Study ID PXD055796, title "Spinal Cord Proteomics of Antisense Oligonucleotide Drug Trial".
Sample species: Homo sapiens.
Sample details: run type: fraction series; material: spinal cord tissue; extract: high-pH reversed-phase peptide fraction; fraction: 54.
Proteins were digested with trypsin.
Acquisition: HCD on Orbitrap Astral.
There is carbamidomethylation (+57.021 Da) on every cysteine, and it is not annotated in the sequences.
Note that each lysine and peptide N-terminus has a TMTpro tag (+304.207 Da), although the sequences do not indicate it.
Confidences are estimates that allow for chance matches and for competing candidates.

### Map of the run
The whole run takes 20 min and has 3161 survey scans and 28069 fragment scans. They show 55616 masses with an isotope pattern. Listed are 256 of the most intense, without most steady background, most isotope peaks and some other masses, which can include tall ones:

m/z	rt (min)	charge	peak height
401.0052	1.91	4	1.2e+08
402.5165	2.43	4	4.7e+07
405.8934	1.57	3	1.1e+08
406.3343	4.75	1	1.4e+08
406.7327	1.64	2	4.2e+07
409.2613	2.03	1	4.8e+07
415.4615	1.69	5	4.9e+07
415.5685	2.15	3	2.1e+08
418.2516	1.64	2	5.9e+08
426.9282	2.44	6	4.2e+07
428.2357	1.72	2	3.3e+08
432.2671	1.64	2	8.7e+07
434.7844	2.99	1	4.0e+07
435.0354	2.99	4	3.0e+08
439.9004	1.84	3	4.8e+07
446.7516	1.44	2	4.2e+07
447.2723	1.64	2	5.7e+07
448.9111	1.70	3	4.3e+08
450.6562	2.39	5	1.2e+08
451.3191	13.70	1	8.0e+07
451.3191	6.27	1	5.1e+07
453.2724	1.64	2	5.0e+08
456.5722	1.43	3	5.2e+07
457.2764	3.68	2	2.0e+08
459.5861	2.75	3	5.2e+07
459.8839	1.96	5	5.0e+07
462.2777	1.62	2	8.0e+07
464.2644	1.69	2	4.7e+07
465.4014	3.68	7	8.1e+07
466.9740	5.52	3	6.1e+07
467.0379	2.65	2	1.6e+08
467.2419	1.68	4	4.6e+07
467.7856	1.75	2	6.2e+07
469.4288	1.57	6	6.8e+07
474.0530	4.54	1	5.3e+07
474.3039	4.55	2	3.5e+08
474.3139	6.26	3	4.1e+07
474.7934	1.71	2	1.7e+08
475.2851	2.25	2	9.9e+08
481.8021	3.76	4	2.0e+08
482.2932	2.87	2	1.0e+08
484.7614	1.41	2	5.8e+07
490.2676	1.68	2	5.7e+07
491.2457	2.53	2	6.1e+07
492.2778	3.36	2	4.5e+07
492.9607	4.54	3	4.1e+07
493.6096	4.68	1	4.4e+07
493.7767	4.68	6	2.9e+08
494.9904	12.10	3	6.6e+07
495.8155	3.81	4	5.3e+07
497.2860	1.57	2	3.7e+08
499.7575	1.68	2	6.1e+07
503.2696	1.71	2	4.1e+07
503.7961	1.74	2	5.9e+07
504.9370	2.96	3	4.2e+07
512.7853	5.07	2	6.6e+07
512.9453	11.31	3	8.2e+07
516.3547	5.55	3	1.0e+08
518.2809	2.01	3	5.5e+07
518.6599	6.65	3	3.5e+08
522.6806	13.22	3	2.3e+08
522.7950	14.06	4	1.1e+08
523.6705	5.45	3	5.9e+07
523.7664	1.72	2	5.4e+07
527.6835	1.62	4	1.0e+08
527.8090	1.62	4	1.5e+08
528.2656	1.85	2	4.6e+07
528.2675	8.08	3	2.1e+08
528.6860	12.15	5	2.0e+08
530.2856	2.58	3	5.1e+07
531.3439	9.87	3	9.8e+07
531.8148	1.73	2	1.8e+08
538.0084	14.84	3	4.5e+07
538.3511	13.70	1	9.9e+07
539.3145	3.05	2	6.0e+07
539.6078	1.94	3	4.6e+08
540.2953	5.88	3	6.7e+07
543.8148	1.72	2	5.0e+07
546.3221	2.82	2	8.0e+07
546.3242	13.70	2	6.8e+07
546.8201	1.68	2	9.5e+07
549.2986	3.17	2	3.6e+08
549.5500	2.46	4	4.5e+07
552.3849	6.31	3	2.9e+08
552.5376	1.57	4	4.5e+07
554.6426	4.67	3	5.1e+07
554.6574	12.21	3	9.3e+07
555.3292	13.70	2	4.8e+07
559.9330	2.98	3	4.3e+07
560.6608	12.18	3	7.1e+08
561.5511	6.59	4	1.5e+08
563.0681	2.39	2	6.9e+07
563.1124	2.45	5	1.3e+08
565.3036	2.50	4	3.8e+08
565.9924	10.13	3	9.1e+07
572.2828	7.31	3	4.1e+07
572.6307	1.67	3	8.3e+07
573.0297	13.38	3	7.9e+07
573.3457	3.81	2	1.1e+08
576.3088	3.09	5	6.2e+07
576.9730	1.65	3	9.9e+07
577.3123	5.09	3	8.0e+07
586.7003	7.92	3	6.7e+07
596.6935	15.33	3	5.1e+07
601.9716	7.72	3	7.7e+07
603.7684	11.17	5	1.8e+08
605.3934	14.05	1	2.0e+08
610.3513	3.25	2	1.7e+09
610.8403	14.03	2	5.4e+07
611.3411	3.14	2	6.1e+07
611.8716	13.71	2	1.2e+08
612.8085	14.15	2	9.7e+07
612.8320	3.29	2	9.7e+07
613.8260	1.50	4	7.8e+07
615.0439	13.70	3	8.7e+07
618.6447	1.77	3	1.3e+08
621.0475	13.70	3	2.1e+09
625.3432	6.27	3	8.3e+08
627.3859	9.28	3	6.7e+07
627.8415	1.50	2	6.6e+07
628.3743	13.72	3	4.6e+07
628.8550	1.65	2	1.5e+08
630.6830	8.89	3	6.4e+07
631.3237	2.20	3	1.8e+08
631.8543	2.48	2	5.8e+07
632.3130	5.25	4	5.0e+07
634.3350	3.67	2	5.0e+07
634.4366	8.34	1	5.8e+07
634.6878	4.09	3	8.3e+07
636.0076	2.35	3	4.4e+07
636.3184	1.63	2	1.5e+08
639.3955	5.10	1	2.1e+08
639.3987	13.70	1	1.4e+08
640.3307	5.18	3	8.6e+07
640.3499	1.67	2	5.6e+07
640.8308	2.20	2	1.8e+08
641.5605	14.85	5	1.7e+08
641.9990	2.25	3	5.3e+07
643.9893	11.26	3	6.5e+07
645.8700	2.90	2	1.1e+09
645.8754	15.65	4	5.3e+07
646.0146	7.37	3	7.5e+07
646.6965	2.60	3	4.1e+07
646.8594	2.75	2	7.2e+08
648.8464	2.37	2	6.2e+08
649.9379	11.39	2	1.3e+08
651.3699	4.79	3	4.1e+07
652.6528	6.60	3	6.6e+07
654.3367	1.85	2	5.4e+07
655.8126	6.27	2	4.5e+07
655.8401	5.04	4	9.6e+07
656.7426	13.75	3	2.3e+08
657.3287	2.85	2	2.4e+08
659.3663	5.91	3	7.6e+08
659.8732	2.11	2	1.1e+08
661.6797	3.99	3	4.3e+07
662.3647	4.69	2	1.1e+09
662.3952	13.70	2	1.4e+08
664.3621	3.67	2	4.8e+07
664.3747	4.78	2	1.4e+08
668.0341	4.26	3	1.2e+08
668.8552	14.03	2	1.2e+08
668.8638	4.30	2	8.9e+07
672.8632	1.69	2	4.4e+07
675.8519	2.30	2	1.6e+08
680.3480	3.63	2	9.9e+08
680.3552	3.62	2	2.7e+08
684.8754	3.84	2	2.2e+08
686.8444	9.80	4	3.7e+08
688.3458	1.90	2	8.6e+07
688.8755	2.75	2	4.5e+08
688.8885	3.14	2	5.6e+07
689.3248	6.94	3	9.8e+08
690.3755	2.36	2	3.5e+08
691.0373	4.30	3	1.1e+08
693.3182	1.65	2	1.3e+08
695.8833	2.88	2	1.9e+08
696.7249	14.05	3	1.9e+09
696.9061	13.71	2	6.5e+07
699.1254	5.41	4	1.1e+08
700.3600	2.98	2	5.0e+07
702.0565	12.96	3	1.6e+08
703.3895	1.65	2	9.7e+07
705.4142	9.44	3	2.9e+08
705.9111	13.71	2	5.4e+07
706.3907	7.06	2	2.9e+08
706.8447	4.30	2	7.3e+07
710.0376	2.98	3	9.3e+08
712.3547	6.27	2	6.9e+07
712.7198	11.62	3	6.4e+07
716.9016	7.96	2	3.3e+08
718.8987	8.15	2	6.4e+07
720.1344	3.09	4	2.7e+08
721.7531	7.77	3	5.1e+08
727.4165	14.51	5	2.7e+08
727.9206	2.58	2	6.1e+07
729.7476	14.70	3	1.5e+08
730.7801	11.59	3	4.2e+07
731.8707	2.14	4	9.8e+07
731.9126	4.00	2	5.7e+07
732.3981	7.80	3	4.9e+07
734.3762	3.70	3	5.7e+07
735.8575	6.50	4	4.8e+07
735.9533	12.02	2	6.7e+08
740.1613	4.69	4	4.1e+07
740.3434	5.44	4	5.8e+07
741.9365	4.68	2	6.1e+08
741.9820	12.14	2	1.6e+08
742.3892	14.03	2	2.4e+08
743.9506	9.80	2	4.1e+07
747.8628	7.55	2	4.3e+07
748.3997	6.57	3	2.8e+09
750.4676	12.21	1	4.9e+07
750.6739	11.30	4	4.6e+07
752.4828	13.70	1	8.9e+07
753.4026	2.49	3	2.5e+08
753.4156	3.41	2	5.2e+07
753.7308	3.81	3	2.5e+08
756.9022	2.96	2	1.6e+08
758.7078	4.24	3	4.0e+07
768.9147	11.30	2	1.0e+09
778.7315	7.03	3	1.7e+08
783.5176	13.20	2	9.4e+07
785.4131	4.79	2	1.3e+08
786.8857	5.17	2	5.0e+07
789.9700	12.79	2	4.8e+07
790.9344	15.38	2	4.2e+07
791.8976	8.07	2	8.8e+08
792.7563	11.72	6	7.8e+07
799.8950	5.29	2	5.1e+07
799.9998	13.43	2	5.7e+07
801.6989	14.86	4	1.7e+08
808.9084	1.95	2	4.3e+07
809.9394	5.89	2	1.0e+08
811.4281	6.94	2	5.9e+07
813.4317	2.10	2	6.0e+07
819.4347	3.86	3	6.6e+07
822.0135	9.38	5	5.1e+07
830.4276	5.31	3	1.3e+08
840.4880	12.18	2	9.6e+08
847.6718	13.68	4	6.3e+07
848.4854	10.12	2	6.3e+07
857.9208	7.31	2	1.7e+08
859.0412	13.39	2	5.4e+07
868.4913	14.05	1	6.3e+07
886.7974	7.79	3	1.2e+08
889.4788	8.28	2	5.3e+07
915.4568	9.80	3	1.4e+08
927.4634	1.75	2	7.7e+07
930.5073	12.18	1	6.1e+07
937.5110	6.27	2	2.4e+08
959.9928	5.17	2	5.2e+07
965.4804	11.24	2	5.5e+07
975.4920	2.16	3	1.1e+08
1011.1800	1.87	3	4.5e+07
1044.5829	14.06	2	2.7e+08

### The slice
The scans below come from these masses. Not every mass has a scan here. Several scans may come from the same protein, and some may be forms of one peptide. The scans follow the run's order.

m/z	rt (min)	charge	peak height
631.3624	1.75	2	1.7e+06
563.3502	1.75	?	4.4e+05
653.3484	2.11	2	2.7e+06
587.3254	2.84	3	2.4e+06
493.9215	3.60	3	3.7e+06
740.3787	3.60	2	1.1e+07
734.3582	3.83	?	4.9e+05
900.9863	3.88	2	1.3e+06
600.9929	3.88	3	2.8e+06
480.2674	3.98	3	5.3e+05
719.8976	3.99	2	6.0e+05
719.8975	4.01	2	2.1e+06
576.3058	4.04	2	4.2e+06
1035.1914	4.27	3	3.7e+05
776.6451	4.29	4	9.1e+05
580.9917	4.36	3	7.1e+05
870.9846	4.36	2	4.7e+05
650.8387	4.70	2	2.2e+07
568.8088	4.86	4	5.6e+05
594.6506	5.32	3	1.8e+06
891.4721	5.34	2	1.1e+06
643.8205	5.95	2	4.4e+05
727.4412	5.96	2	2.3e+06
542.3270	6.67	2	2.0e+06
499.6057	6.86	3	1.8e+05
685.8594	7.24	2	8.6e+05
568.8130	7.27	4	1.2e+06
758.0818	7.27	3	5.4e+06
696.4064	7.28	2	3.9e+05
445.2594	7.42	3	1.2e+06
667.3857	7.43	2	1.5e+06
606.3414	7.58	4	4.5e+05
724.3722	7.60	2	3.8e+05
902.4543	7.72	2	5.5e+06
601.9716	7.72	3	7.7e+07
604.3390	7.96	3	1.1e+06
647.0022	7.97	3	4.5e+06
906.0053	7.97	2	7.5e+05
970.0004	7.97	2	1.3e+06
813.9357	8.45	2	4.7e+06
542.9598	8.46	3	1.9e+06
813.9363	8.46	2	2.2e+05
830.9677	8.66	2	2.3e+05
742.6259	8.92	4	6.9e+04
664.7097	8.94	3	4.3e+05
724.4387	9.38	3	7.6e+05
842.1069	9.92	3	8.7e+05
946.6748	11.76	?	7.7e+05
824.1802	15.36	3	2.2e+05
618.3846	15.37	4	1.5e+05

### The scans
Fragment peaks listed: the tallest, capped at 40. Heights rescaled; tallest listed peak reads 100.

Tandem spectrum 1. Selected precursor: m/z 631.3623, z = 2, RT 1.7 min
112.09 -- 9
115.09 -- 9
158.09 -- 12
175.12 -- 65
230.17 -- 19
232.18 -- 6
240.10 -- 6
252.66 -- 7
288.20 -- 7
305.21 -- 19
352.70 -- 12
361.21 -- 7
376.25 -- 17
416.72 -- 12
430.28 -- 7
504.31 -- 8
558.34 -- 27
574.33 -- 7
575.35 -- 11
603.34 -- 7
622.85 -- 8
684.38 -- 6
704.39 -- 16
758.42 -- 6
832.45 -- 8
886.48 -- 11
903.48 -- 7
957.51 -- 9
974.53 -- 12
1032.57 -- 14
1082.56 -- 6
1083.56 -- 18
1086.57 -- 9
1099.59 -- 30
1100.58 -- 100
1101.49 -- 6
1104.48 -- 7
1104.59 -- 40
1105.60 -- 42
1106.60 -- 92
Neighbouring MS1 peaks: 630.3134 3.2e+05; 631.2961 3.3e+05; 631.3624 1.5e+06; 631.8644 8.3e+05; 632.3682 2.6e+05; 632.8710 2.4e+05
Ranking:
  AQAEQAALR 0.99
Protein: Plectin (PLEC, Q15149)
Ion assignments:
175.12,y1
288.20,y2
430.28,y4
558.34,y5
758.42,y7
886.48,y8
376.25,b1
504.31,b2
575.35,b3
704.39,b4
832.45,b5
903.48,b6
974.53,b7
158.09,y1-NH3
957.51,b7-NH3
622.85,p-NH3++
112.09,imm. R-NH3
305.21,tag ion

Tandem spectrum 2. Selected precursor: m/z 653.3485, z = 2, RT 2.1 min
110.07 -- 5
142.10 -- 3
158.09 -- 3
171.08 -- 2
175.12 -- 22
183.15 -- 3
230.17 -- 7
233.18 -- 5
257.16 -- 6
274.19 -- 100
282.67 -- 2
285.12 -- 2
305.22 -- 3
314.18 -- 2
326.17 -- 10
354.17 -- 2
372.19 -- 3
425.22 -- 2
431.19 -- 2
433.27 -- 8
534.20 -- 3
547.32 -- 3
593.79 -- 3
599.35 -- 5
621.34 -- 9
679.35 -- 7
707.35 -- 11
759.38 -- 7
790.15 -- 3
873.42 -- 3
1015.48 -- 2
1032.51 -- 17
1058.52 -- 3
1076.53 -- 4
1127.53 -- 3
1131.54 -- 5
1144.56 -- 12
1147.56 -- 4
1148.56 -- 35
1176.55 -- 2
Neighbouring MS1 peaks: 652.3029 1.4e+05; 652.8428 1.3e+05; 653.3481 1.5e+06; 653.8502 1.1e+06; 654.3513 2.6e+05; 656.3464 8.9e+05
Ranking:
  QNCPIDVR 0.98
Protein: Actin-related protein 3 (ACTR3, P61158) (or a close relative)
Ion assignments:
175.12,y1
274.19,y2
599.35,y5
759.38,y6
873.42,y7
433.27,b1
547.32,b2
707.35,b3
1032.51,b6
158.09,y1-NH3
257.16,y2-NH3
372.19,y3-NH3
1015.48,b6-NH3
679.35,a3
326.17,int. PID
305.22,tag ion

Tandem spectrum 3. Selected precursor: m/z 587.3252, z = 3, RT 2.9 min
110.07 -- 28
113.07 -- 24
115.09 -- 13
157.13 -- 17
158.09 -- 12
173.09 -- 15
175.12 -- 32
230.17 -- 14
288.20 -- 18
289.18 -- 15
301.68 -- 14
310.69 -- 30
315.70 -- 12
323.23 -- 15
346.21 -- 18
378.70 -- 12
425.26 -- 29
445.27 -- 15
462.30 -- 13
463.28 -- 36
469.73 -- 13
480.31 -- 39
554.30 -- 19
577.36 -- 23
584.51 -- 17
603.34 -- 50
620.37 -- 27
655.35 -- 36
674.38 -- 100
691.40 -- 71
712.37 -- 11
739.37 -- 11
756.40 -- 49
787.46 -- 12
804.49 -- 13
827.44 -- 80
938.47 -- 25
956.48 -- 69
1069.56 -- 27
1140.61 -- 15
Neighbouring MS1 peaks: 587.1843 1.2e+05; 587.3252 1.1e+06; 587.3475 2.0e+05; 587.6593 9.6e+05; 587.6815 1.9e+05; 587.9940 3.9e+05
Ranking:
  GTR(cit)ALEATTEHIR 0.90
Protein: Talin-1 (TLN1, Q9Y490)
Ion assignments:
175.12,y1
288.20,y2
425.26,y3
554.30,y4
655.35,y5
756.40,y6
378.70,y6++
827.44,y7
956.48,y8
1069.56,y9
1140.61,y10
463.28,b2
620.37,b3
310.69,b3++
691.40,b4
346.21,b4++
804.49,b5
158.09,y1-NH3
739.37,y6-NH3
938.47,y8-H2O
469.73,y8-H2O++
445.27,b2-H2O
603.34,b3-NH3
301.68,b3-H2O++
674.38,b4-NH3
787.46,b5-NH3
173.09,int. AT
110.07,imm. H

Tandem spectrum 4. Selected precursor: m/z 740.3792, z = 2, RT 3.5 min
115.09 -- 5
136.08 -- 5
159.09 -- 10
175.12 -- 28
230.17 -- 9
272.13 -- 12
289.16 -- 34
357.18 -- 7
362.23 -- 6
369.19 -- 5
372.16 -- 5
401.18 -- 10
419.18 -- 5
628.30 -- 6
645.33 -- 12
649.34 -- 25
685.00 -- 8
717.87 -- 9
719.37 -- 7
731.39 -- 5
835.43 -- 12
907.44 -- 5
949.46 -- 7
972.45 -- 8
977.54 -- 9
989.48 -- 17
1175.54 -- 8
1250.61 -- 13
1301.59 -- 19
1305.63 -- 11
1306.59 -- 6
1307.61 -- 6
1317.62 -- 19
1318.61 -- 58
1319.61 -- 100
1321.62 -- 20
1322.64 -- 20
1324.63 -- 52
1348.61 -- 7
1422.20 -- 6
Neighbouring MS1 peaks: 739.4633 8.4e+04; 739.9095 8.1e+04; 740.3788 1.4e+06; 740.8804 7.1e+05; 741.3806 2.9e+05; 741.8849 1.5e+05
Ranking:
  GESAWNLENR 0.99
Protein: Phosphoglycerate mutase 1 (PGAM1, P18669)
Ion assignments:
175.12,y1
289.16,y2
645.33,y5
989.48,y8
362.23,b1
649.34,b4
835.43,b5
949.46,b6
1305.63,b9
272.13,y2-NH3
401.18,y3-NH3
628.30,y5-NH3
972.45,y8-NH3
357.18,int. NLE
372.16,int. AWN
159.09,imm. W

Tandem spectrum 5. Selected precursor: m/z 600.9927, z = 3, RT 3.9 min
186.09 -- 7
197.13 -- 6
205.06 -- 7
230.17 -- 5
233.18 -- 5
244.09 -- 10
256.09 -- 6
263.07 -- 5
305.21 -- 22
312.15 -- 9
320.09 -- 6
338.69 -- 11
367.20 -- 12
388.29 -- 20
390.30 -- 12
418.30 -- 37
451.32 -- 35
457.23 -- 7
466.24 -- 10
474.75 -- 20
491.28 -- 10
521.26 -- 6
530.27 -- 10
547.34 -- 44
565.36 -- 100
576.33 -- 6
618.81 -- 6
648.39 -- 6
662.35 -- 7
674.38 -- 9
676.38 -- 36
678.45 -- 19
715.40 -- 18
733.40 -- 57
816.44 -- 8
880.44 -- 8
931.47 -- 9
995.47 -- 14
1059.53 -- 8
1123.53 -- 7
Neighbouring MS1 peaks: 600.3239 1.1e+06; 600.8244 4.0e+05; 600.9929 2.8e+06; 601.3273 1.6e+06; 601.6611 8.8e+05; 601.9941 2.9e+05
Ranking:
  IEEGM(ox)DQINK 0.99
Protein: Synaptosomal-associated protein 25 (SNAP25, P60880)
Ion assignments:
451.32,y1
565.36,y2
678.45,y3
418.30,b1
547.34,b2
676.38,b3
733.40,b4
880.44,b5
995.47,b6
1123.53,b7
618.81,y8-H2O++
715.40,b4-H2O
816.44,b5-CH4SO
931.47,b6-CH4SO
1059.53,b7-CH4SO
390.30,a1
648.39,a3
205.06,int. GM(ox)
244.09,int. DQ
263.07,int. M(ox)D
320.09,int. GM(ox)D
305.21,tag ion

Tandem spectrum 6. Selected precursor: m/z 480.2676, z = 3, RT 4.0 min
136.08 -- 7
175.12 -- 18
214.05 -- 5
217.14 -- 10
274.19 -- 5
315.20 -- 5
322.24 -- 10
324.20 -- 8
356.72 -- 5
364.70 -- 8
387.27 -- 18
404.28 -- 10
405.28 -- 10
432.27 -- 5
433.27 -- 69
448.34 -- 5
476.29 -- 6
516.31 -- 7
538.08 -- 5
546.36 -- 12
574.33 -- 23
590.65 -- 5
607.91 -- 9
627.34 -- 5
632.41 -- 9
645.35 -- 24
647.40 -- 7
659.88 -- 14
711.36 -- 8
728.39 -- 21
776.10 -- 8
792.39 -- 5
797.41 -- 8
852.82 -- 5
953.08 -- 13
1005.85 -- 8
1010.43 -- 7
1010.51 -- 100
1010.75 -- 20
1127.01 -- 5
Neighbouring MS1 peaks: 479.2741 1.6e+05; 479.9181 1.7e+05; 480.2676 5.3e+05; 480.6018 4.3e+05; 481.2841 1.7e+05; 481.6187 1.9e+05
Ranking:
  QITM(ox)EELVR 0.99
Protein: Plectin (PLEC, Q15149)
Ion assignments:
175.12,y1
274.19,y2
387.27,y3
516.31,y4
645.35,y5
792.39,y6
433.27,b1
546.36,b2
647.40,b3
627.34,y5-H2O
728.39,y6-CH4SO
405.28,a1

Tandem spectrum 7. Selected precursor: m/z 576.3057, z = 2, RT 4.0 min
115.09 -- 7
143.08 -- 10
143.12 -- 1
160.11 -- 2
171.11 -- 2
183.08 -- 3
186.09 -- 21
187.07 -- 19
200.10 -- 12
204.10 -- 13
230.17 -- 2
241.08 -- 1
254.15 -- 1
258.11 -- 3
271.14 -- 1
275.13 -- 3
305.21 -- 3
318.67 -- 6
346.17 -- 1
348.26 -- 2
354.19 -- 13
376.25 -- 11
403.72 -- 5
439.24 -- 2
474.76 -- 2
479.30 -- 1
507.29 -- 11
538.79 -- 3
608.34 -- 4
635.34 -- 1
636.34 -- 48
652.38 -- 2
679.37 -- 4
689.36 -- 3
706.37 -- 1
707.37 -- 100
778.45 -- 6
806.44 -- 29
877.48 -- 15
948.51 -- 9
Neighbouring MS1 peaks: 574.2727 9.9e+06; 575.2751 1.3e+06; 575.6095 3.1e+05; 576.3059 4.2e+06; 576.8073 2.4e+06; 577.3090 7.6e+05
Ranking:
  AMEAVAAQG 0.99
Protein: Phosphoglycerate mutase 1 (PGAM1, P18669) (or a close relative)
Ion assignments:
204.10,y2
275.13,y3
346.17,y4
376.25,b1
507.29,b2
636.34,b3
707.37,b4
806.44,b5
877.48,b6
948.51,b7
186.09,y2-H2O
187.07,y2-NH3
258.11,y3-NH3
689.36,b4-H2O
348.26,a1
479.30,a2
608.34,a3
679.37,a4
778.45,a5
115.09,int. AA-CO
143.08,int. AA
143.12,int. AV-CO
171.11,int. AV
200.10,int. AQ
271.14,int. AAQ
305.21,tag ion

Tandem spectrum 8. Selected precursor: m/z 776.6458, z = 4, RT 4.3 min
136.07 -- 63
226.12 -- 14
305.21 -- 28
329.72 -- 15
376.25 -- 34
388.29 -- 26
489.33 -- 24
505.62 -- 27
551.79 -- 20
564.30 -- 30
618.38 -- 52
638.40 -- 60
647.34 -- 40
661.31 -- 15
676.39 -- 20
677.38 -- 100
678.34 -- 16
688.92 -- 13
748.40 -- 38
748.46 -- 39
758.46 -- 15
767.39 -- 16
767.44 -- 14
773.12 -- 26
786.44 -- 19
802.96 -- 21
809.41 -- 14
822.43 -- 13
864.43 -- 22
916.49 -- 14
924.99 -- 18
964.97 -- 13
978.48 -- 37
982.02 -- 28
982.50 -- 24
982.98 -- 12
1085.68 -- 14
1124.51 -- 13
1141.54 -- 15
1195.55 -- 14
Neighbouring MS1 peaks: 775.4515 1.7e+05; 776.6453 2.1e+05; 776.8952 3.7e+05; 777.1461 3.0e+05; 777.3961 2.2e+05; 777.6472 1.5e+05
Ranking:
  AIEPQKEEADENYNSVNTR(cit)MR 0.85
Protein: Syntaxin-4 (STX4, Q12846)
Ion assignments:
564.30,y4
678.34,y5
864.43,y7
978.48,y8
1141.54,y9
376.25,b1
489.33,b2
618.38,b3
638.40,b6++
767.44,b8++
802.96,b9++
924.99,b11++
982.02,b12++
661.31,y5-NH3
1124.51,y9-NH3
916.49,b11-NH3++
226.12,int. PQ
136.07,imm. Y
305.21,tag ion

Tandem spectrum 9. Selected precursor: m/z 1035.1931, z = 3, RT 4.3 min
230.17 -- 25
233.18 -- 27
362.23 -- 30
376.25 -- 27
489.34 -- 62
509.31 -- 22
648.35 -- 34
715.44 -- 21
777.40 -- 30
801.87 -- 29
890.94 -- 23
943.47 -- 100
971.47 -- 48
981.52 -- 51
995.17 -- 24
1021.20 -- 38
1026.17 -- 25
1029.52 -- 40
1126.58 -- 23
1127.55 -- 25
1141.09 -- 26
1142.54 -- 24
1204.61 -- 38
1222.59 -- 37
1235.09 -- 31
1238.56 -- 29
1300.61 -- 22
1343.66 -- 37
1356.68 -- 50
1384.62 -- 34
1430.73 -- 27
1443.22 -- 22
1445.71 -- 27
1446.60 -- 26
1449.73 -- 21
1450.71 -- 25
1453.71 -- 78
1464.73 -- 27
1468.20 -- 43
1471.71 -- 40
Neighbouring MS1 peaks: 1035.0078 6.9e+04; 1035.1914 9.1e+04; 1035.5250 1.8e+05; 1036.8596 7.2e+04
Ranking:
  AIEPQKEEADENYN(deam)SVNTRMR 0.20
  AIEPQKEEADEN(deam)YNSVNTRMR 0.10
The peaks do not settle the modification site.
Protein: Syntaxin-4 (STX4, Q12846), if the peptide is right
Ion assignments under the best match:
1384.62,y11
376.25,b1
489.34,b2
715.44,b4
1238.56,y10-NH3
1235.09,y18-NH3++
1029.52,p-NH3+++

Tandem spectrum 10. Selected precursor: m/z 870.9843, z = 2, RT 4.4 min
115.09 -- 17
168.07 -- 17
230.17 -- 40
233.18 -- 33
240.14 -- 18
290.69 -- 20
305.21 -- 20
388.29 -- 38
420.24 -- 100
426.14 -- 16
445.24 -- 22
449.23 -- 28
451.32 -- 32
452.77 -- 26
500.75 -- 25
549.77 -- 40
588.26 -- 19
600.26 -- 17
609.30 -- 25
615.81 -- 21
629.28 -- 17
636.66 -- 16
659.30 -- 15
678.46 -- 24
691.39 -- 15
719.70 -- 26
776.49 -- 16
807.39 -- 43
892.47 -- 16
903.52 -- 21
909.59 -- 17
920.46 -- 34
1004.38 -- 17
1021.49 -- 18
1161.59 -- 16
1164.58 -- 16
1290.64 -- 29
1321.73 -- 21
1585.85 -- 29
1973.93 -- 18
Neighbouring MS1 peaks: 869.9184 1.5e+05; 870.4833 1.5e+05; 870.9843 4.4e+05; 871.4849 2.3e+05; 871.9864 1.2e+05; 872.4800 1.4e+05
Ranking:
  SEGDNIVVGDK 0.90
Protein: Inositol 1,4,5-trisphosphate-gated calcium channel ITPR2 (ITPR2, Q14571)
Ion assignments:
451.32,y1
807.39,b5
920.46,b6
1290.64,b10
892.47,a6
305.21,tag ion

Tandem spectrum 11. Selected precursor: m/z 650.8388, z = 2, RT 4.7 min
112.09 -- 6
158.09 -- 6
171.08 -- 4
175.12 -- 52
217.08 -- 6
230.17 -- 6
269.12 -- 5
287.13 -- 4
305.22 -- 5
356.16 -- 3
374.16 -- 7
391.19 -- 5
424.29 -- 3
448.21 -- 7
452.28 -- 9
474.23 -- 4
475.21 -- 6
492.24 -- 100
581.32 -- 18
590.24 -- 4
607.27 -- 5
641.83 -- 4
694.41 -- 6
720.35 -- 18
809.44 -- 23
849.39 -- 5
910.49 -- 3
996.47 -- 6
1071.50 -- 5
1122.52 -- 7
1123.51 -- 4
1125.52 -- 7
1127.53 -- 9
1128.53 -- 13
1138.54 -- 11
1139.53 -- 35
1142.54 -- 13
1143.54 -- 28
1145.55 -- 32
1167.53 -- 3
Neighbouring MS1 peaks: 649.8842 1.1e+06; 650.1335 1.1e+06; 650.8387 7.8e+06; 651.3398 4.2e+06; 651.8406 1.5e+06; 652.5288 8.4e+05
Ranking:
  FELDTSER 0.99
Protein: Dolichyl-diphosphooligosaccharide--protein glycosyltransferase subunit 2 (RPN2, P04844)
Ion assignments:
175.12,y1
391.19,y3
492.24,y4
607.27,y5
720.35,y6
849.39,y7
452.28,b1
581.32,b2
694.41,b3
809.44,b4
910.49,b5
158.09,y1-NH3
287.13,y2-NH3
374.16,y3-NH3
474.23,y4-H2O
475.21,y4-NH3
590.24,y5-NH3
424.29,a1
641.83,p-H2O++
217.08,int. DT
112.09,imm. R-NH3
305.22,tag ion

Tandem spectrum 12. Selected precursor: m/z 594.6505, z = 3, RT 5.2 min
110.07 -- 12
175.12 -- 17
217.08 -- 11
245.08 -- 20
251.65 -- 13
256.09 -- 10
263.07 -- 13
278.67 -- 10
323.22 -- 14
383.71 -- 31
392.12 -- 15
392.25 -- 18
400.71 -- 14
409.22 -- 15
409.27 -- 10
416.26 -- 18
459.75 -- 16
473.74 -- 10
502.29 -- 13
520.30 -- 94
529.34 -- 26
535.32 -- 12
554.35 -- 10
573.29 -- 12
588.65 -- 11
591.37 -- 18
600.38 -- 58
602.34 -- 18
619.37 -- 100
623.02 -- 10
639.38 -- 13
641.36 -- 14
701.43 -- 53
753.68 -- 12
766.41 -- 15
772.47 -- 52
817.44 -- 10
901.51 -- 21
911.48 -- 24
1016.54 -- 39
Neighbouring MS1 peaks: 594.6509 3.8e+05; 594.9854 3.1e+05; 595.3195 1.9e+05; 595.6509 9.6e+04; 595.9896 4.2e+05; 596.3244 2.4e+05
Ranking:
  SQVM(ox)DEATALQLR 0.99
Protein: Plectin (PLEC, Q15149)
Ion assignments:
175.12,y1
416.26,y3
529.34,y4
600.38,y5
701.43,y6
772.47,y7
901.51,y8
1016.54,y9
392.25,b1
520.30,b2
619.37,b3
766.41,b4
502.29,b2-H2O
602.34,b3-NH3
817.44,b5-CH4SO
591.37,a3
588.65,p-H2O+++
217.08,int. DE-CO
245.08,int. DE
263.07,int. M(ox)D

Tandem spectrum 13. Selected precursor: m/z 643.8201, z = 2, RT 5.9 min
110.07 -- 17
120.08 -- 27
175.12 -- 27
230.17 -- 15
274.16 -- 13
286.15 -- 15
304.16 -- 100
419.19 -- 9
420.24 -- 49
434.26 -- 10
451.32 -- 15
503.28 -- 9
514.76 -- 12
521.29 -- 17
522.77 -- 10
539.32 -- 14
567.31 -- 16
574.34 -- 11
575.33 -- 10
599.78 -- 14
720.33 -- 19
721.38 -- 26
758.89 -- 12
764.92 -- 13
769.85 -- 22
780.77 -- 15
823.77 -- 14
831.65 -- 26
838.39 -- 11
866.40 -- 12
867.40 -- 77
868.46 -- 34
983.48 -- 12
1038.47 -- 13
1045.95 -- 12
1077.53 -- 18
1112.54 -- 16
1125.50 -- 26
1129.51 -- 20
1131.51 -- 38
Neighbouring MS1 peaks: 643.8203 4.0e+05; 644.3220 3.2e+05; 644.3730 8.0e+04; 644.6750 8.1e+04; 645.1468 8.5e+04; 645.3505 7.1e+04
Ranking:
  DFPGFDER 0.99
Protein: Annexin A5 (ANXA5, P08758)
Ion assignments:
175.12,y1
304.16,y2
419.19,y3
720.33,y6
867.40,y7
420.24,b1
567.31,b2
721.38,b4
868.46,b5
983.48,b6
1112.54,b7
286.15,y2-H2O
539.32,a2
120.08,imm. F

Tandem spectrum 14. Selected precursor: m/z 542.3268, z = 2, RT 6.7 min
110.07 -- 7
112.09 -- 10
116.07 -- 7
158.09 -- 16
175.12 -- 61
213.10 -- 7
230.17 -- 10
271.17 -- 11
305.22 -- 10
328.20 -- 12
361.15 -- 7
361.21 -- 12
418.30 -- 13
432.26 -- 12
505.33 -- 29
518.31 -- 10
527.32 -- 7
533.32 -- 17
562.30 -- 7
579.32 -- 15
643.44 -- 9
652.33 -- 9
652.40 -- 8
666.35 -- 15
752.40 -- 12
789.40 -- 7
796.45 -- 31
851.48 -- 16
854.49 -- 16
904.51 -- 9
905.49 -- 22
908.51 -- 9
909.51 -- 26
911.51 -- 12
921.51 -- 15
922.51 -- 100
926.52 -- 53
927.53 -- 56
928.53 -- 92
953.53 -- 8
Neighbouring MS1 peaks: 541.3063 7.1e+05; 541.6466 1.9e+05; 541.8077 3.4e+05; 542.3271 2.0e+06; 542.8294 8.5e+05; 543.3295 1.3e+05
Ranking:
  LSFSGLR 0.80
Protein: Plectin (PLEC, Q15149), if the peptide is right
Ion assignments:
175.12,y1
579.32,y5
666.35,y6
418.30,b1
505.33,b2
652.40,b3
796.45,b5
158.09,y1-NH3
271.17,y2-NH3
328.20,y3-NH3
562.30,y5-NH3
533.32,p-H2O++
112.09,imm. R-NH3
305.22,tag ion

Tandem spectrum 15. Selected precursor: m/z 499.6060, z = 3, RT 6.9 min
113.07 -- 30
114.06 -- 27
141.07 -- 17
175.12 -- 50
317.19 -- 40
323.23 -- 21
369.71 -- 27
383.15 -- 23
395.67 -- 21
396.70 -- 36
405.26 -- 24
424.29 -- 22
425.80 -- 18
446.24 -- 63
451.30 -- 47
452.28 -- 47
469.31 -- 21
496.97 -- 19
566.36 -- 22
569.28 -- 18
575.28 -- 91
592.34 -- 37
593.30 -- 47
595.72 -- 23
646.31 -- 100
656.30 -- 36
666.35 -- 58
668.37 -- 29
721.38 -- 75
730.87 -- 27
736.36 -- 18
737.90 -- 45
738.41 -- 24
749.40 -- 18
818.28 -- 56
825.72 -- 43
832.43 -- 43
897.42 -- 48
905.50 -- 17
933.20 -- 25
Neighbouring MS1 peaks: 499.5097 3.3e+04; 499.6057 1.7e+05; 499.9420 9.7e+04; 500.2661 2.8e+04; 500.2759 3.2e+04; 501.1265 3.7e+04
Ranking:
  FR(cit)ELAEEAAR 0.85
Protein: Plectin (PLEC, Q15149)
Ion assignments:
175.12,y1
317.19,y3
446.24,y4
575.28,y5
646.31,y6
452.28,b1
738.41,b3
369.71,b3++
592.34,b2-NH3
721.38,b3-NH3
905.50,b5-NH3
424.29,a1

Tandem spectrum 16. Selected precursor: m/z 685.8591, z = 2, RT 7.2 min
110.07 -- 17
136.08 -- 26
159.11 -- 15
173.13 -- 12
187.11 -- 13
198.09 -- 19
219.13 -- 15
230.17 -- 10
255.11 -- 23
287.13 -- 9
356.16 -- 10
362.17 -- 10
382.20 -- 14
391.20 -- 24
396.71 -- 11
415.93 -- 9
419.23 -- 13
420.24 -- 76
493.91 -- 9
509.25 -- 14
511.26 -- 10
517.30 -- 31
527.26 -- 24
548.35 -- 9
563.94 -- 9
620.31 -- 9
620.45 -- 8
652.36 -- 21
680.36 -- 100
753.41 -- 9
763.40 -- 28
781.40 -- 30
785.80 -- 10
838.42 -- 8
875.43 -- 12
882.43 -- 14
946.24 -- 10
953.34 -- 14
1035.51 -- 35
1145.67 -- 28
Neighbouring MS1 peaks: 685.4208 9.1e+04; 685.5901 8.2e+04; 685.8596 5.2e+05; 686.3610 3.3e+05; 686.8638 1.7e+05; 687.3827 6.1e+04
Ranking:
  DPYTGQSVSL 0.99
Protein: Plectin (PLEC, Q15149)
Ion assignments:
219.13,y2
420.24,b1
517.30,b2
680.36,b3
781.40,b4
838.42,b5
763.40,b4-H2O
1035.51,b7-H2O
652.36,a3
753.41,a4
159.11,int. SV-CO
187.11,int. SV
287.13,int. TGQ
362.17,int. PYT
136.08,imm. Y

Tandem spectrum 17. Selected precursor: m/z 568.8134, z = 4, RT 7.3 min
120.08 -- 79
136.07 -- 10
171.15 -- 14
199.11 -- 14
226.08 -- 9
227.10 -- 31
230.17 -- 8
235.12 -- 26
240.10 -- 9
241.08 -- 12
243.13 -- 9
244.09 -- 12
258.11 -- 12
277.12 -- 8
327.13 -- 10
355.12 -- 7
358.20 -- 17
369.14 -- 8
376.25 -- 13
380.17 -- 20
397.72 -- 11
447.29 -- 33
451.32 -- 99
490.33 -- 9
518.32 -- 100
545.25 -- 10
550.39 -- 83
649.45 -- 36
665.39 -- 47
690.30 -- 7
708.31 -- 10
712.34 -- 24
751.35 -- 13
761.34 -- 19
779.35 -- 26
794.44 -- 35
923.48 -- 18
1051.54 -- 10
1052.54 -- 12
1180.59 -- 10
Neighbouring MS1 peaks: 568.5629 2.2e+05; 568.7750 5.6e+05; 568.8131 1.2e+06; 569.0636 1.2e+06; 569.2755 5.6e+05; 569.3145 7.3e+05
Ranking:
  AAAFEEQENETVVVK 0.99
Protein: Talin-1 (TLN1, Q9Y490)
Ion assignments:
451.32,y1
550.39,y2
649.45,y3
376.25,b1
447.29,b2
518.32,b3
665.39,b4
794.44,b5
923.48,b6
1051.54,b7
1180.59,b8
490.33,a3
226.08,int. EN-H2O
240.10,int. EQ-H2O
244.09,int. EN
258.11,int. EQ
277.12,int. FE
120.08,imm. F
1052.54,b7 M+1

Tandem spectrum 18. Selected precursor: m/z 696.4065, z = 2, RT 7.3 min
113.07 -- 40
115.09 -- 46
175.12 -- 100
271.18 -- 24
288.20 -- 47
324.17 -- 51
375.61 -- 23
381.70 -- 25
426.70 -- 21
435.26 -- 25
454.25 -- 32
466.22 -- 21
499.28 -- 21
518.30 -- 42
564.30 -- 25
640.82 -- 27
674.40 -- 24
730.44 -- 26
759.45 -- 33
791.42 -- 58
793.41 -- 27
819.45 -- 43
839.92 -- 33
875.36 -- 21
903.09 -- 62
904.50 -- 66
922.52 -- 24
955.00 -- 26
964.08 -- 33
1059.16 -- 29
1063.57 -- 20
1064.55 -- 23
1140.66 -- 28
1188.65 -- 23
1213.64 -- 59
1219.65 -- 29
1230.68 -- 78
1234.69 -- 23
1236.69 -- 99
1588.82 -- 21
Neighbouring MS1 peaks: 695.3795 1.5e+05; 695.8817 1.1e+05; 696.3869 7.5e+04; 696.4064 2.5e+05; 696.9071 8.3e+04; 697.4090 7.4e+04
Ranking:
  VEEEIVTLR 0.99
Protein: Tumor protein D54 (TPD52L2, O43399)
Ion assignments:
175.12,y1
288.20,y2
730.44,y6
791.42,b4
904.50,b5
271.18,y2-NH3

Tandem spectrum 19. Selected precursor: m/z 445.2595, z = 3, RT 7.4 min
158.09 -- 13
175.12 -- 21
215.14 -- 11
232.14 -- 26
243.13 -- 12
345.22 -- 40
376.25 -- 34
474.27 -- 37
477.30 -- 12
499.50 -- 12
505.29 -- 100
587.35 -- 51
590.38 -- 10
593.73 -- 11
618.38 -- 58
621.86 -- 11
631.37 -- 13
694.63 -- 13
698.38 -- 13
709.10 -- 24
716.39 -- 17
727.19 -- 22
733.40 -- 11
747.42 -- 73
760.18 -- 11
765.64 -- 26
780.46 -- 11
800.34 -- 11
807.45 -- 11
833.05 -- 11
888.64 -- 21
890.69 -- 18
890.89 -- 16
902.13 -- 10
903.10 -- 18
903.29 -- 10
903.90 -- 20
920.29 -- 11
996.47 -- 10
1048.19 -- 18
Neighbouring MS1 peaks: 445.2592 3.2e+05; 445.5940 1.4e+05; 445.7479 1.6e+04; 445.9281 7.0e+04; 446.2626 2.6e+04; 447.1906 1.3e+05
Ranking:
  AELELELGR 0.99
Protein: Plectin (PLEC, Q15149)
Ion assignments:
175.12,y1
232.14,y2
345.22,y3
474.27,y4
587.35,y5
716.39,y6
376.25,b1
505.29,b2
618.38,b3
747.42,b4
158.09,y1-NH3
698.38,y6-H2O
477.30,a2
590.38,a3
215.14,int. EL-CO
243.13,int. EL

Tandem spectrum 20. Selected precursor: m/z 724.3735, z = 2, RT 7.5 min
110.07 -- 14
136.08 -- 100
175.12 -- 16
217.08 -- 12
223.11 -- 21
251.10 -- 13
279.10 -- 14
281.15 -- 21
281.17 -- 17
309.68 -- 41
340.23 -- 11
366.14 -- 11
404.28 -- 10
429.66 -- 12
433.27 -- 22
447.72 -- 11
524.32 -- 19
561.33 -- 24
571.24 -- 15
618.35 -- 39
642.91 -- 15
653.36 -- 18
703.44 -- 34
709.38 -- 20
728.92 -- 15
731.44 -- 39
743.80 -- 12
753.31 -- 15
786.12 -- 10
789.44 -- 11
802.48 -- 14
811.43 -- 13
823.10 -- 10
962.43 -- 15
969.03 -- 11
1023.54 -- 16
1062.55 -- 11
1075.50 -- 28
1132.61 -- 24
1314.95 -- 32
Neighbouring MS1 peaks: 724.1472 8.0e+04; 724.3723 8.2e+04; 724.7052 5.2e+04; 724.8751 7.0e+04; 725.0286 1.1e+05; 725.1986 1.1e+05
Ranking:
  QQGLASYDYV 0.99
Protein: Plectin (PLEC, Q15149)
Ion assignments:
281.15,y2
433.27,b1
561.33,b2
618.35,b3
731.44,b4
802.48,b5
703.44,a4
136.08,imm. Y

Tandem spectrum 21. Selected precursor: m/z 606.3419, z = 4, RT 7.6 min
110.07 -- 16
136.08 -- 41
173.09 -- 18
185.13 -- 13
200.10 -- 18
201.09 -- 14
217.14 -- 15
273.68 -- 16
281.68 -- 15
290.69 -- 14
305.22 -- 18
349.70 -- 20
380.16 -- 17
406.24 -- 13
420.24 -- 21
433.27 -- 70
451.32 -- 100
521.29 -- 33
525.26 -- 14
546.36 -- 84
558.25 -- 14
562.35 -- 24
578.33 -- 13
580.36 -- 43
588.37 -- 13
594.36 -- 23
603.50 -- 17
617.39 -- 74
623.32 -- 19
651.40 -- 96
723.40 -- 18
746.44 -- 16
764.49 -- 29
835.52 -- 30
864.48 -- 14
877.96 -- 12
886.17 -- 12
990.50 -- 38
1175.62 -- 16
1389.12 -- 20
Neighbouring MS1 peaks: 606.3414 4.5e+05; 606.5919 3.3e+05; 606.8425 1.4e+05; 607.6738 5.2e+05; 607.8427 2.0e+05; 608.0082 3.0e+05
Ranking:
  QLAEEDLAQ(deam)QRALAEK 0.45
  QLAEEDLAQQ(deam)RALAEK 0.40
  QLAEEDLAQQRALAEK as its M+1 isotope 0.05
Either deamidation, or the instrument picked a heavier isotope.
Protein: Plectin (PLEC, Q15149)
Ion assignments under the best match:
451.32,y1
580.36,y2
290.69,y2++
651.40,y3
764.49,y4
835.52,y5
433.27,b1
546.36,b2
617.39,b3
746.44,b4
990.50,b6
562.35,y2-H2O
281.68,y2-H2O++
877.96,b13-NH3++
173.09,int. AE-CO
185.13,int. LA
201.09,int. AE
305.22,tag ion

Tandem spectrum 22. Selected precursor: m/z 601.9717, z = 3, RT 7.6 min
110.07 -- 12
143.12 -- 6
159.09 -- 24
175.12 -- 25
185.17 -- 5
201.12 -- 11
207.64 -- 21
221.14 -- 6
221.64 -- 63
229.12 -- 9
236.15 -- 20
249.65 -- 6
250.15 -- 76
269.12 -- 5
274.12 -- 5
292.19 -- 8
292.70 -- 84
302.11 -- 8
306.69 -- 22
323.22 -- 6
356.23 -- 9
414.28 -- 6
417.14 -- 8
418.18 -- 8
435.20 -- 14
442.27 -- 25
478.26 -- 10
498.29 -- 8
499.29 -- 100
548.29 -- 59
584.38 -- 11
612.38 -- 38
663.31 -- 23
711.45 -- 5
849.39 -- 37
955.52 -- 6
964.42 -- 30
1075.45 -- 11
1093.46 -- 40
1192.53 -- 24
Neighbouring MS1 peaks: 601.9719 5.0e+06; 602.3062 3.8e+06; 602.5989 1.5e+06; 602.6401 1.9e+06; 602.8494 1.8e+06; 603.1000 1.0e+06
Ranking:
  HGIVEDWDLMER 0.99
Protein: Actin-related protein 3 (ACTR3, P61158)
Ion assignments:
175.12,y1
435.20,y3
548.29,y4
663.31,y5
849.39,y6
964.42,y7
1093.46,y8
1192.53,y9
442.27,b1
221.64,b1++
499.29,b2
250.15,b2++
612.38,b3
306.69,b3++
711.45,b4
356.23,b4++
955.52,b6
478.26,b6++
418.18,y3-NH3
1075.45,y8-H2O
414.28,a1
584.38,a3
201.12,int. VE-CO
229.12,int. VE
274.12,int. DW-CO
302.11,int. DW
417.14,int. DWD
110.07,imm. H
159.09,imm. W

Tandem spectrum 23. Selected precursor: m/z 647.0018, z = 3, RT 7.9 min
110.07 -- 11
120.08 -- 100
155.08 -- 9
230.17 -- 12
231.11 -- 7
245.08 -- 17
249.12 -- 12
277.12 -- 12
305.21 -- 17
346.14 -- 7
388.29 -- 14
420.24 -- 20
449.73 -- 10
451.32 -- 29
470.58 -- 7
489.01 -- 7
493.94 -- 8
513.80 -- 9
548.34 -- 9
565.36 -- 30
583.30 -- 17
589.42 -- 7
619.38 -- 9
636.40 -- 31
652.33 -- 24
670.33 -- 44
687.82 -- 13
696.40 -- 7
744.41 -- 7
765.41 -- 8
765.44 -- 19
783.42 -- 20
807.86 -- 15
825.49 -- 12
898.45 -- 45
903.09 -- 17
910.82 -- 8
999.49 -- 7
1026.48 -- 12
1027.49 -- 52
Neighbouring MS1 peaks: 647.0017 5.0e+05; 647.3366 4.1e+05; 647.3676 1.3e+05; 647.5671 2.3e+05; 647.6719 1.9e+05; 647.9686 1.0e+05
Ranking:
  DYSLDEFEANK 0.99
Protein: Myoferlin (MYOF, Q9NZM1)
Ion assignments:
451.32,y1
565.36,y2
636.40,y3
765.44,y4
420.24,b1
583.30,b2
670.33,b3
783.42,b4
898.45,b5
1027.49,b6
548.34,y2-NH3
619.38,y3-NH3
652.33,b3-H2O
765.41,b4-H2O
999.49,a6
245.08,int. DE
249.12,int. EF-CO
277.12,int. EF
120.08,imm. F
305.21,tag ion

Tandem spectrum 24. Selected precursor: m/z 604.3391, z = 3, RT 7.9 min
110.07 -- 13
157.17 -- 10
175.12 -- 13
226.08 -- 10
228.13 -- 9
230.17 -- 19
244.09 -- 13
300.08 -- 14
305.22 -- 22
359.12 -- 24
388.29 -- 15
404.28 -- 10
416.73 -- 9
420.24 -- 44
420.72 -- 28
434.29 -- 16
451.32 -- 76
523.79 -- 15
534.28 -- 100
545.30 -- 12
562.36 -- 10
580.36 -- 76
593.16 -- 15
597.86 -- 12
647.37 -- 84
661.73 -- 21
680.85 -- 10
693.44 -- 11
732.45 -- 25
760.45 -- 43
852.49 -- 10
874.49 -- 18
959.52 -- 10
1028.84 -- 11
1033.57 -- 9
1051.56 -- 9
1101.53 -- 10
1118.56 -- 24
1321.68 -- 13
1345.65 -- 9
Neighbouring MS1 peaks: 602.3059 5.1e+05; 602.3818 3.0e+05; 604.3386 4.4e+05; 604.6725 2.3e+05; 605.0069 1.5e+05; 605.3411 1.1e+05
Ranking:
  N(deam)NLLNEDLEK 0.95
Protein: Protein kinase C and casein kinase substrate in neurons protein 1 (PACSIN1, Q9BY11)
Ion assignments:
451.32,y1
580.36,y2
693.44,y3
1051.56,y6
420.24,b1
534.28,b2
647.37,b3
760.45,b4
874.49,b5
1118.56,b7
434.29,y1-NH3
1101.53,b7-NH3
732.45,a4
226.08,int. NE-H2O
228.13,int. NL
244.09,int. NE
359.12,int. NED
305.22,tag ion

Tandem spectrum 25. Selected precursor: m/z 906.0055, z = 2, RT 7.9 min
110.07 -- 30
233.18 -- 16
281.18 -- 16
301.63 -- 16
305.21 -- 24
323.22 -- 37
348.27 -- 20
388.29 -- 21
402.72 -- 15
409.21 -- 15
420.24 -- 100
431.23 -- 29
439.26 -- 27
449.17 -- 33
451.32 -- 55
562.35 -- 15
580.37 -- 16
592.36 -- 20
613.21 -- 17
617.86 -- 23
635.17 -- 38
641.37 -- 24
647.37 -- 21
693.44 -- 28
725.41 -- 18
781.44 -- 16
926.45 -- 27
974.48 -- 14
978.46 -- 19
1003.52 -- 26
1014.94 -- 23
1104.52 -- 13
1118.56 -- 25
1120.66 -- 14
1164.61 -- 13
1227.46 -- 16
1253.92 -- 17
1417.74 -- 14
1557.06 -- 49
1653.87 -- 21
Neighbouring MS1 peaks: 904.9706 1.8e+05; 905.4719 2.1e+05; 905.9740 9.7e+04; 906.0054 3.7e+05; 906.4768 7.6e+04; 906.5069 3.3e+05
Same neutral mass as scan 24, in a different charge state and at about the same time. Shared peaks include that scan's b1, b3, b7, y1, y2 and y3.
Ranking:
  N(deam)NLLNEDLEK 0.98
Protein: Protein kinase C and casein kinase substrate in neurons protein 1 (PACSIN1, Q9BY11)
Ion assignments:
451.32,y1
580.37,y2
693.44,y3
420.24,b1
647.37,b3
1003.52,b6
1118.56,b7
562.35,y2-H2O
305.21,tag ion

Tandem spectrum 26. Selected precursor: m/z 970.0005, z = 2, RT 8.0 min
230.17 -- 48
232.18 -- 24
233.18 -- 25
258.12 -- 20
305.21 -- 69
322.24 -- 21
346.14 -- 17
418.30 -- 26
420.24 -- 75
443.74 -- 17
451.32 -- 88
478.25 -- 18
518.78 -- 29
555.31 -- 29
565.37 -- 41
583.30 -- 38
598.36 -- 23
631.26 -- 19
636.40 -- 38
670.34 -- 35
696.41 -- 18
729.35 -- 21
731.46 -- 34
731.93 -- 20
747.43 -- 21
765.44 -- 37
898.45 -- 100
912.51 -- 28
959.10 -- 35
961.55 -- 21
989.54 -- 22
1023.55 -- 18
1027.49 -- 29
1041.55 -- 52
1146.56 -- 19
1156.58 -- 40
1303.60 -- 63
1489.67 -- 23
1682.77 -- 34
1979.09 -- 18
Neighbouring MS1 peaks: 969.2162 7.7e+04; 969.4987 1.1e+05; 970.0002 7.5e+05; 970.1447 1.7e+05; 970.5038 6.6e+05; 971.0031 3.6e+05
Same neutral mass as scan 23, at another charge and at about the same time. The peaks in common include that scan's b2, b3, b5, b6, y1, y2, y3 and y4.
Ranking:
  DYSLDEFEANK 0.99
Protein: Myoferlin (MYOF, Q9NZM1)
Ion assignments:
451.32,y1
565.37,y2
636.40,y3
765.44,y4
912.51,y5
1041.55,y6
1156.58,y7
420.24,b1
583.30,b2
670.34,b3
898.45,b5
1027.49,b6
1303.60,b8
747.43,y4-H2O
1023.55,y6-H2O
555.31,a2
305.21,tag ion

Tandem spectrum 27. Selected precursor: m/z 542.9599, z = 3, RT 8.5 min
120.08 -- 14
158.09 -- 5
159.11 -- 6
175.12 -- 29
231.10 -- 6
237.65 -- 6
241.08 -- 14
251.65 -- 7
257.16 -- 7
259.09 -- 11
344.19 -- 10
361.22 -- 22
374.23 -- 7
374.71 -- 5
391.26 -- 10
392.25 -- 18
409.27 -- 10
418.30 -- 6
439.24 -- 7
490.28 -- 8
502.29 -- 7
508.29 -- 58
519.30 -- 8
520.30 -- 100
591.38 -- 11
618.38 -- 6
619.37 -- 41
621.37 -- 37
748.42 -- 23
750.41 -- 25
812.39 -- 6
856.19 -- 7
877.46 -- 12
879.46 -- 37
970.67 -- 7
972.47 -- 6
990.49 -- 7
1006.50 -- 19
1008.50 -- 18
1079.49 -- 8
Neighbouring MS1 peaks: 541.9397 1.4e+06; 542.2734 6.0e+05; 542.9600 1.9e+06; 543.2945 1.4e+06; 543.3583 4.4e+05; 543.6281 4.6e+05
Ranking:
  SQVEEELFSVR 0.99
Protein: Plectin (PLEC, Q15149)
Ion assignments:
175.12,y1
361.22,y3
508.29,y4
621.37,y5
750.41,y6
879.46,y7
1008.50,y8
392.25,b1
520.30,b2
619.37,b3
748.42,b4
877.46,b5
1006.50,b6
158.09,y1-NH3
257.16,y2-NH3
344.19,y3-NH3
490.28,y4-H2O
990.49,y8-H2O
502.29,b2-H2O
591.38,a3
231.10,int. EE-CO
241.08,int. EE-H2O
259.09,int. EE
120.08,imm. F

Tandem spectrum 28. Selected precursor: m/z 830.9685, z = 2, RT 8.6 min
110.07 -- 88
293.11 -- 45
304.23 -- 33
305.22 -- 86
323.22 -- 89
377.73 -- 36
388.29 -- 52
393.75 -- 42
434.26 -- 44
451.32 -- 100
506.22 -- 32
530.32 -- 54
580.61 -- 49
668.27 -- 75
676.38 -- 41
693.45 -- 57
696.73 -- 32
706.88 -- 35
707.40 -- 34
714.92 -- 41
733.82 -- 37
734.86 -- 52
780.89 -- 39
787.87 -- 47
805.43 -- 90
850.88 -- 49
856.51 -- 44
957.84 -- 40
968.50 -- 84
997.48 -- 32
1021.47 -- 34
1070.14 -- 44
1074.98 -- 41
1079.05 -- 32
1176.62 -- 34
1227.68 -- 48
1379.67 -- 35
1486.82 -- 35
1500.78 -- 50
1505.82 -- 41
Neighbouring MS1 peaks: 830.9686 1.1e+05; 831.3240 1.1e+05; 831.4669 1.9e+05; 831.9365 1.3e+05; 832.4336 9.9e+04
Ranking:
  ELEEYLEK 0.98
Protein: Cleavage and polyadenylation specificity factor subunit 2 (CPSF2, Q9P2I0)
Ion assignments:
451.32,y1
693.45,y3
856.51,y4
1227.68,y7
434.26,b1
676.38,b3
805.43,b4
968.50,b5
305.22,tag ion

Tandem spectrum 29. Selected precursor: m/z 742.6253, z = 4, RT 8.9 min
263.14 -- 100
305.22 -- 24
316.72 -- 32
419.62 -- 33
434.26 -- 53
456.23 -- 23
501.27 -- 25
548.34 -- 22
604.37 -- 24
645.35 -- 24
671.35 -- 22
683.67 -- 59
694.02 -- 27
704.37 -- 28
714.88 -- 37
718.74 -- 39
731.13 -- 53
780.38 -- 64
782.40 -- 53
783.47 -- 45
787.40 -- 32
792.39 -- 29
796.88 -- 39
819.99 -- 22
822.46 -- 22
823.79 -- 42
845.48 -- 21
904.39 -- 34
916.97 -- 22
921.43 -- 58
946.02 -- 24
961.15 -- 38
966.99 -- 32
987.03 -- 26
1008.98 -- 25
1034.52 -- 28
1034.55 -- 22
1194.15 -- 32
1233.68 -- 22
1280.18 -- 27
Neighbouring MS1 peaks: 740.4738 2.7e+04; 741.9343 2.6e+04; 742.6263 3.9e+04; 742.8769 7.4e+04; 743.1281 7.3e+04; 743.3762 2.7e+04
Ranking:
  ENGSDNLPSSAGSGDKPLSDPAPF 0.60
Protein: Tumor protein D54 (TPD52L2, O43399), if the peptide is right
Ion assignments:
263.14,y2
434.26,b1
921.43,b6
1034.52,b7
787.40,y13-H2O++
904.39,b6-NH3
305.22,tag ion

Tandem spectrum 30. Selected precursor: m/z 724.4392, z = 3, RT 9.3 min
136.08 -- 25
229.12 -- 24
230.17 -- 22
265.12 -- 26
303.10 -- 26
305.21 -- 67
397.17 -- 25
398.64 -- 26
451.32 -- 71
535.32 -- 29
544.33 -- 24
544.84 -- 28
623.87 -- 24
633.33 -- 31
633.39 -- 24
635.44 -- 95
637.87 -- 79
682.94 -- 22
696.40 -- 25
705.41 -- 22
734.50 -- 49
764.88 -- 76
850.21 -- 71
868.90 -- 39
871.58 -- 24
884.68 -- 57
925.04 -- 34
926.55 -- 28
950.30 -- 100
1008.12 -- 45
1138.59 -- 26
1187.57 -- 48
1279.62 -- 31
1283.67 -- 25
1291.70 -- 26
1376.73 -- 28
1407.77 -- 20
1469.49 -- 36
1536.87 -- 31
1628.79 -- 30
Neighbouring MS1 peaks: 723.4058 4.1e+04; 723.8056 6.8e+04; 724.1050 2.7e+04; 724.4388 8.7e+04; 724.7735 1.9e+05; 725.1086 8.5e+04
Ranking:
  KYTSWYVALK 0.99
Protein: Fibroblast growth factor 2 (FGF2, P09038)
Ion assignments:
451.32,y1
635.44,y3
734.50,y4
544.84,b4++
637.87,b5++
1536.87,b7
136.08,imm. Y
305.21,tag ion

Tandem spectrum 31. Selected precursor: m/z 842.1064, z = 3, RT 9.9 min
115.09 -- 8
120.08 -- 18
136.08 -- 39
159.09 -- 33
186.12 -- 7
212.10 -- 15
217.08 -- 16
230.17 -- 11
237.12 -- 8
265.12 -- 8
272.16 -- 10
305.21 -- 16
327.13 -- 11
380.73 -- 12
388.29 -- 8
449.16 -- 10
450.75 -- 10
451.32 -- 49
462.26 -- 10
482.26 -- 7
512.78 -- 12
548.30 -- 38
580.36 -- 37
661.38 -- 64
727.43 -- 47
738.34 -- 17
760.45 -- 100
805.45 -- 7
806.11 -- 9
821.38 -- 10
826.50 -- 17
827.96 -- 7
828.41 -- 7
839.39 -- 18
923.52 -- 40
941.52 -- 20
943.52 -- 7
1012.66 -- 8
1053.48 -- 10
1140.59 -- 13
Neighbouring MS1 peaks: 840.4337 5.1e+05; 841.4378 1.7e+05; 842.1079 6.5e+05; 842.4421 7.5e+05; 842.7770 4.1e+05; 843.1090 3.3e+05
Ranking:
  GGELVYTDSEARDVFEK as its M+1 isotope 0.90
Protein: Plectin (PLEC, Q15149)
Ion assignments:
451.32,y1
580.36,y2
727.43,y3
826.50,y4
941.52,y5
548.30,b3
661.38,b4
760.45,b5
923.52,b6
462.26,y5-H2O++
217.08,int. TD
237.12,int. YT-CO
265.12,int. YT
120.08,imm. F
136.08,imm. Y
305.21,tag ion

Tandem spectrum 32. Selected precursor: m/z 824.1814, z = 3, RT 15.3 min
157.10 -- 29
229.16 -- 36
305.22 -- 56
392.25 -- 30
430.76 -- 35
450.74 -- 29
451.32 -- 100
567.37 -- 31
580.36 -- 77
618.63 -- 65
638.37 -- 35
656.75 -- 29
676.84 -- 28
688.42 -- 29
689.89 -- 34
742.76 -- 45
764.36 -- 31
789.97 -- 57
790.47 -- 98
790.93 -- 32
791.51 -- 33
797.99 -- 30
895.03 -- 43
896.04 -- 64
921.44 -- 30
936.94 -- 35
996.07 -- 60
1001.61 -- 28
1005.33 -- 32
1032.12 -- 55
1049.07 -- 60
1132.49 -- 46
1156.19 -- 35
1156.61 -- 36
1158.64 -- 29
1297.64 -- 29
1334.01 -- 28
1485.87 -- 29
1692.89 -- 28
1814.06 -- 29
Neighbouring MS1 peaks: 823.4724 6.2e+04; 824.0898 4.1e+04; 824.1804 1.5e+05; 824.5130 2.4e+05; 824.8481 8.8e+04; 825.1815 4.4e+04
Ranking:
  LKPWGLFEVLVEK 0.90
Protein: SRSF protein kinase 1 (SRPK1, Q96SB4)
Ion assignments:
451.32,y1
580.36,y2
567.37,b4++
790.47,b8++
1001.61,b12-H2O++
305.22,tag ion

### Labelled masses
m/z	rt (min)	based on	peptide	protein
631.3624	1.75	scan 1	AQAEQAALR	PLEC
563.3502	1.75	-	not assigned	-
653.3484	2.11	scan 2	QNCPIDVR	ACTR3 (or a close relative)
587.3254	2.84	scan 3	GTR(cit)ALEATTEHIR	TLN1
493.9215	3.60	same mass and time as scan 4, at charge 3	GESAWNLENR	PGAM1
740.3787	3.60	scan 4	GESAWNLENR	PGAM1
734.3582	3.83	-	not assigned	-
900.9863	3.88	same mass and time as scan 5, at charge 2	IEEGM(ox)DQINK	SNAP25
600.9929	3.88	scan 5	IEEGM(ox)DQINK	SNAP25
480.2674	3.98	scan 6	QITM(ox)EELVR	PLEC
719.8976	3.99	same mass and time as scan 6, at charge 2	QITM(ox)EELVR	PLEC
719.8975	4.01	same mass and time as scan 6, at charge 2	QITM(ox)EELVR	PLEC
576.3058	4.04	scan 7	AMEAVAAQG	PGAM1 (or a close relative)
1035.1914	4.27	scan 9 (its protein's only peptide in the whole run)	AIEPQKEEADENYN(deam)SVNTRMR (only a guess)	STX4, if the peptide is right (rests on one peptide)
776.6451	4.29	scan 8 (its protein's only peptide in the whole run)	AIEPQKEEADENYNSVNTR(cit)MR	STX4 (rests on one peptide)
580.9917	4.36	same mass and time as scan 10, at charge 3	SEGDNIVVGDK	ITPR2
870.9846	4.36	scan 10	SEGDNIVVGDK	ITPR2
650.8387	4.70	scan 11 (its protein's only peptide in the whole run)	FELDTSER	RPN2 (rests on one peptide)
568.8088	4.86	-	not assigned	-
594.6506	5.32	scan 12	SQVM(ox)DEATALQLR	PLEC
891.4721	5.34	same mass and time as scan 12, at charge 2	SQVM(ox)DEATALQLR	PLEC
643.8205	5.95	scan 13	DFPGFDER	ANXA5
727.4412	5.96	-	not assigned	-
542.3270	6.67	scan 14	LSFSGLR (uncertain)	PLEC, if the peptide is right
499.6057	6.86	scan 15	FR(cit)ELAEEAAR	PLEC
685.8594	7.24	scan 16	DPYTGQSVSL	PLEC
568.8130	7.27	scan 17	AAAFEEQENETVVVK	TLN1
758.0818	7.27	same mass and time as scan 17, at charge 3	AAAFEEQENETVVVK	TLN1
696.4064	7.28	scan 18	VEEEIVTLR	TPD52L2
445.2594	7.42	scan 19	AELELELGR	PLEC
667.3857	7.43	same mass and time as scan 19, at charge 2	AELELELGR	PLEC
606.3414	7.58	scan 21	QLAEEDLAQ(deam)QRALAEK (uncertain)	PLEC
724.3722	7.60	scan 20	QQGLASYDYV	PLEC
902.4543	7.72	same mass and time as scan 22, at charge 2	HGIVEDWDLMER	ACTR3
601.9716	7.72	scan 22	HGIVEDWDLMER	ACTR3
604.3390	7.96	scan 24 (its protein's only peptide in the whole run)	N(deam)NLLNEDLEK	PACSIN1 (rests on one peptide)
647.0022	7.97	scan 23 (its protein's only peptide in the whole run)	DYSLDEFEANK	MYOF (rests on one peptide)
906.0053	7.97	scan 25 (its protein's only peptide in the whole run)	N(deam)NLLNEDLEK	PACSIN1 (rests on one peptide)
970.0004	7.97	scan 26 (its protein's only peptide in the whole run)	DYSLDEFEANK	MYOF (rests on one peptide)
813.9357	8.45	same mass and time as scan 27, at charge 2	SQVEEELFSVR	PLEC
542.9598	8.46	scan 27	SQVEEELFSVR	PLEC
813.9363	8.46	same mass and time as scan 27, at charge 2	SQVEEELFSVR	PLEC
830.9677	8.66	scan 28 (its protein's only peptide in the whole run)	ELEEYLEK	CPSF2 (rests on one peptide)
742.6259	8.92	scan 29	ENGSDNLPSSAGSGDKPLSDPAPF (uncertain)	TPD52L2, if the peptide is right
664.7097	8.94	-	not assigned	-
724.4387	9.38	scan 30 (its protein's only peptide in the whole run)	KYTSWYVALK	FGF2 (rests on one peptide)
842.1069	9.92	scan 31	GGELVYTDSEARDVFEK as its M+1 isotope	PLEC
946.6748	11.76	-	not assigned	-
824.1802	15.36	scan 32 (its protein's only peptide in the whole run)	LKPWGLFEVLVEK	SRPK1 (rests on one peptide)
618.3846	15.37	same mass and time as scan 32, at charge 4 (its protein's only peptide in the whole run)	LKPWGLFEVLVEK	SRPK1 (rests on one peptide)

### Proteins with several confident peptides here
- Scans 1, 6, 12, 15, 16, 19, 20, 21, 27 and 31: 10 peptides of Plectin (PLEC, Q15149). These scans cover residues 1933-1942, 2079-2087, 2287-2295, 2361-2371, 2432-2447, 3028-3044, 3244-3253, 3771-3780 and 4028-4049 of its 4684 residues. Scan 14 may belong here too.
- Scans 2 and 22: 2 peptides of Actin-related protein 3 (ACTR3, P61158). These scans cover residues 80-91 and 305-312 of its 418 residues. 1 of the peptides could also come from a close relative.
- Scans 3 and 17: 2 peptides of Talin-1 (TLN1, Q9Y490). These scans cover residues 2142-2154 and 2477-2491 of its 2541 residues.
- Scans 4 and 7: 2 peptides of Phosphoglycerate mutase 1 (PGAM1, P18669). These scans cover residues 12-21 and 242-250 of its 254 residues. 1 of the peptides could also come from a close relative.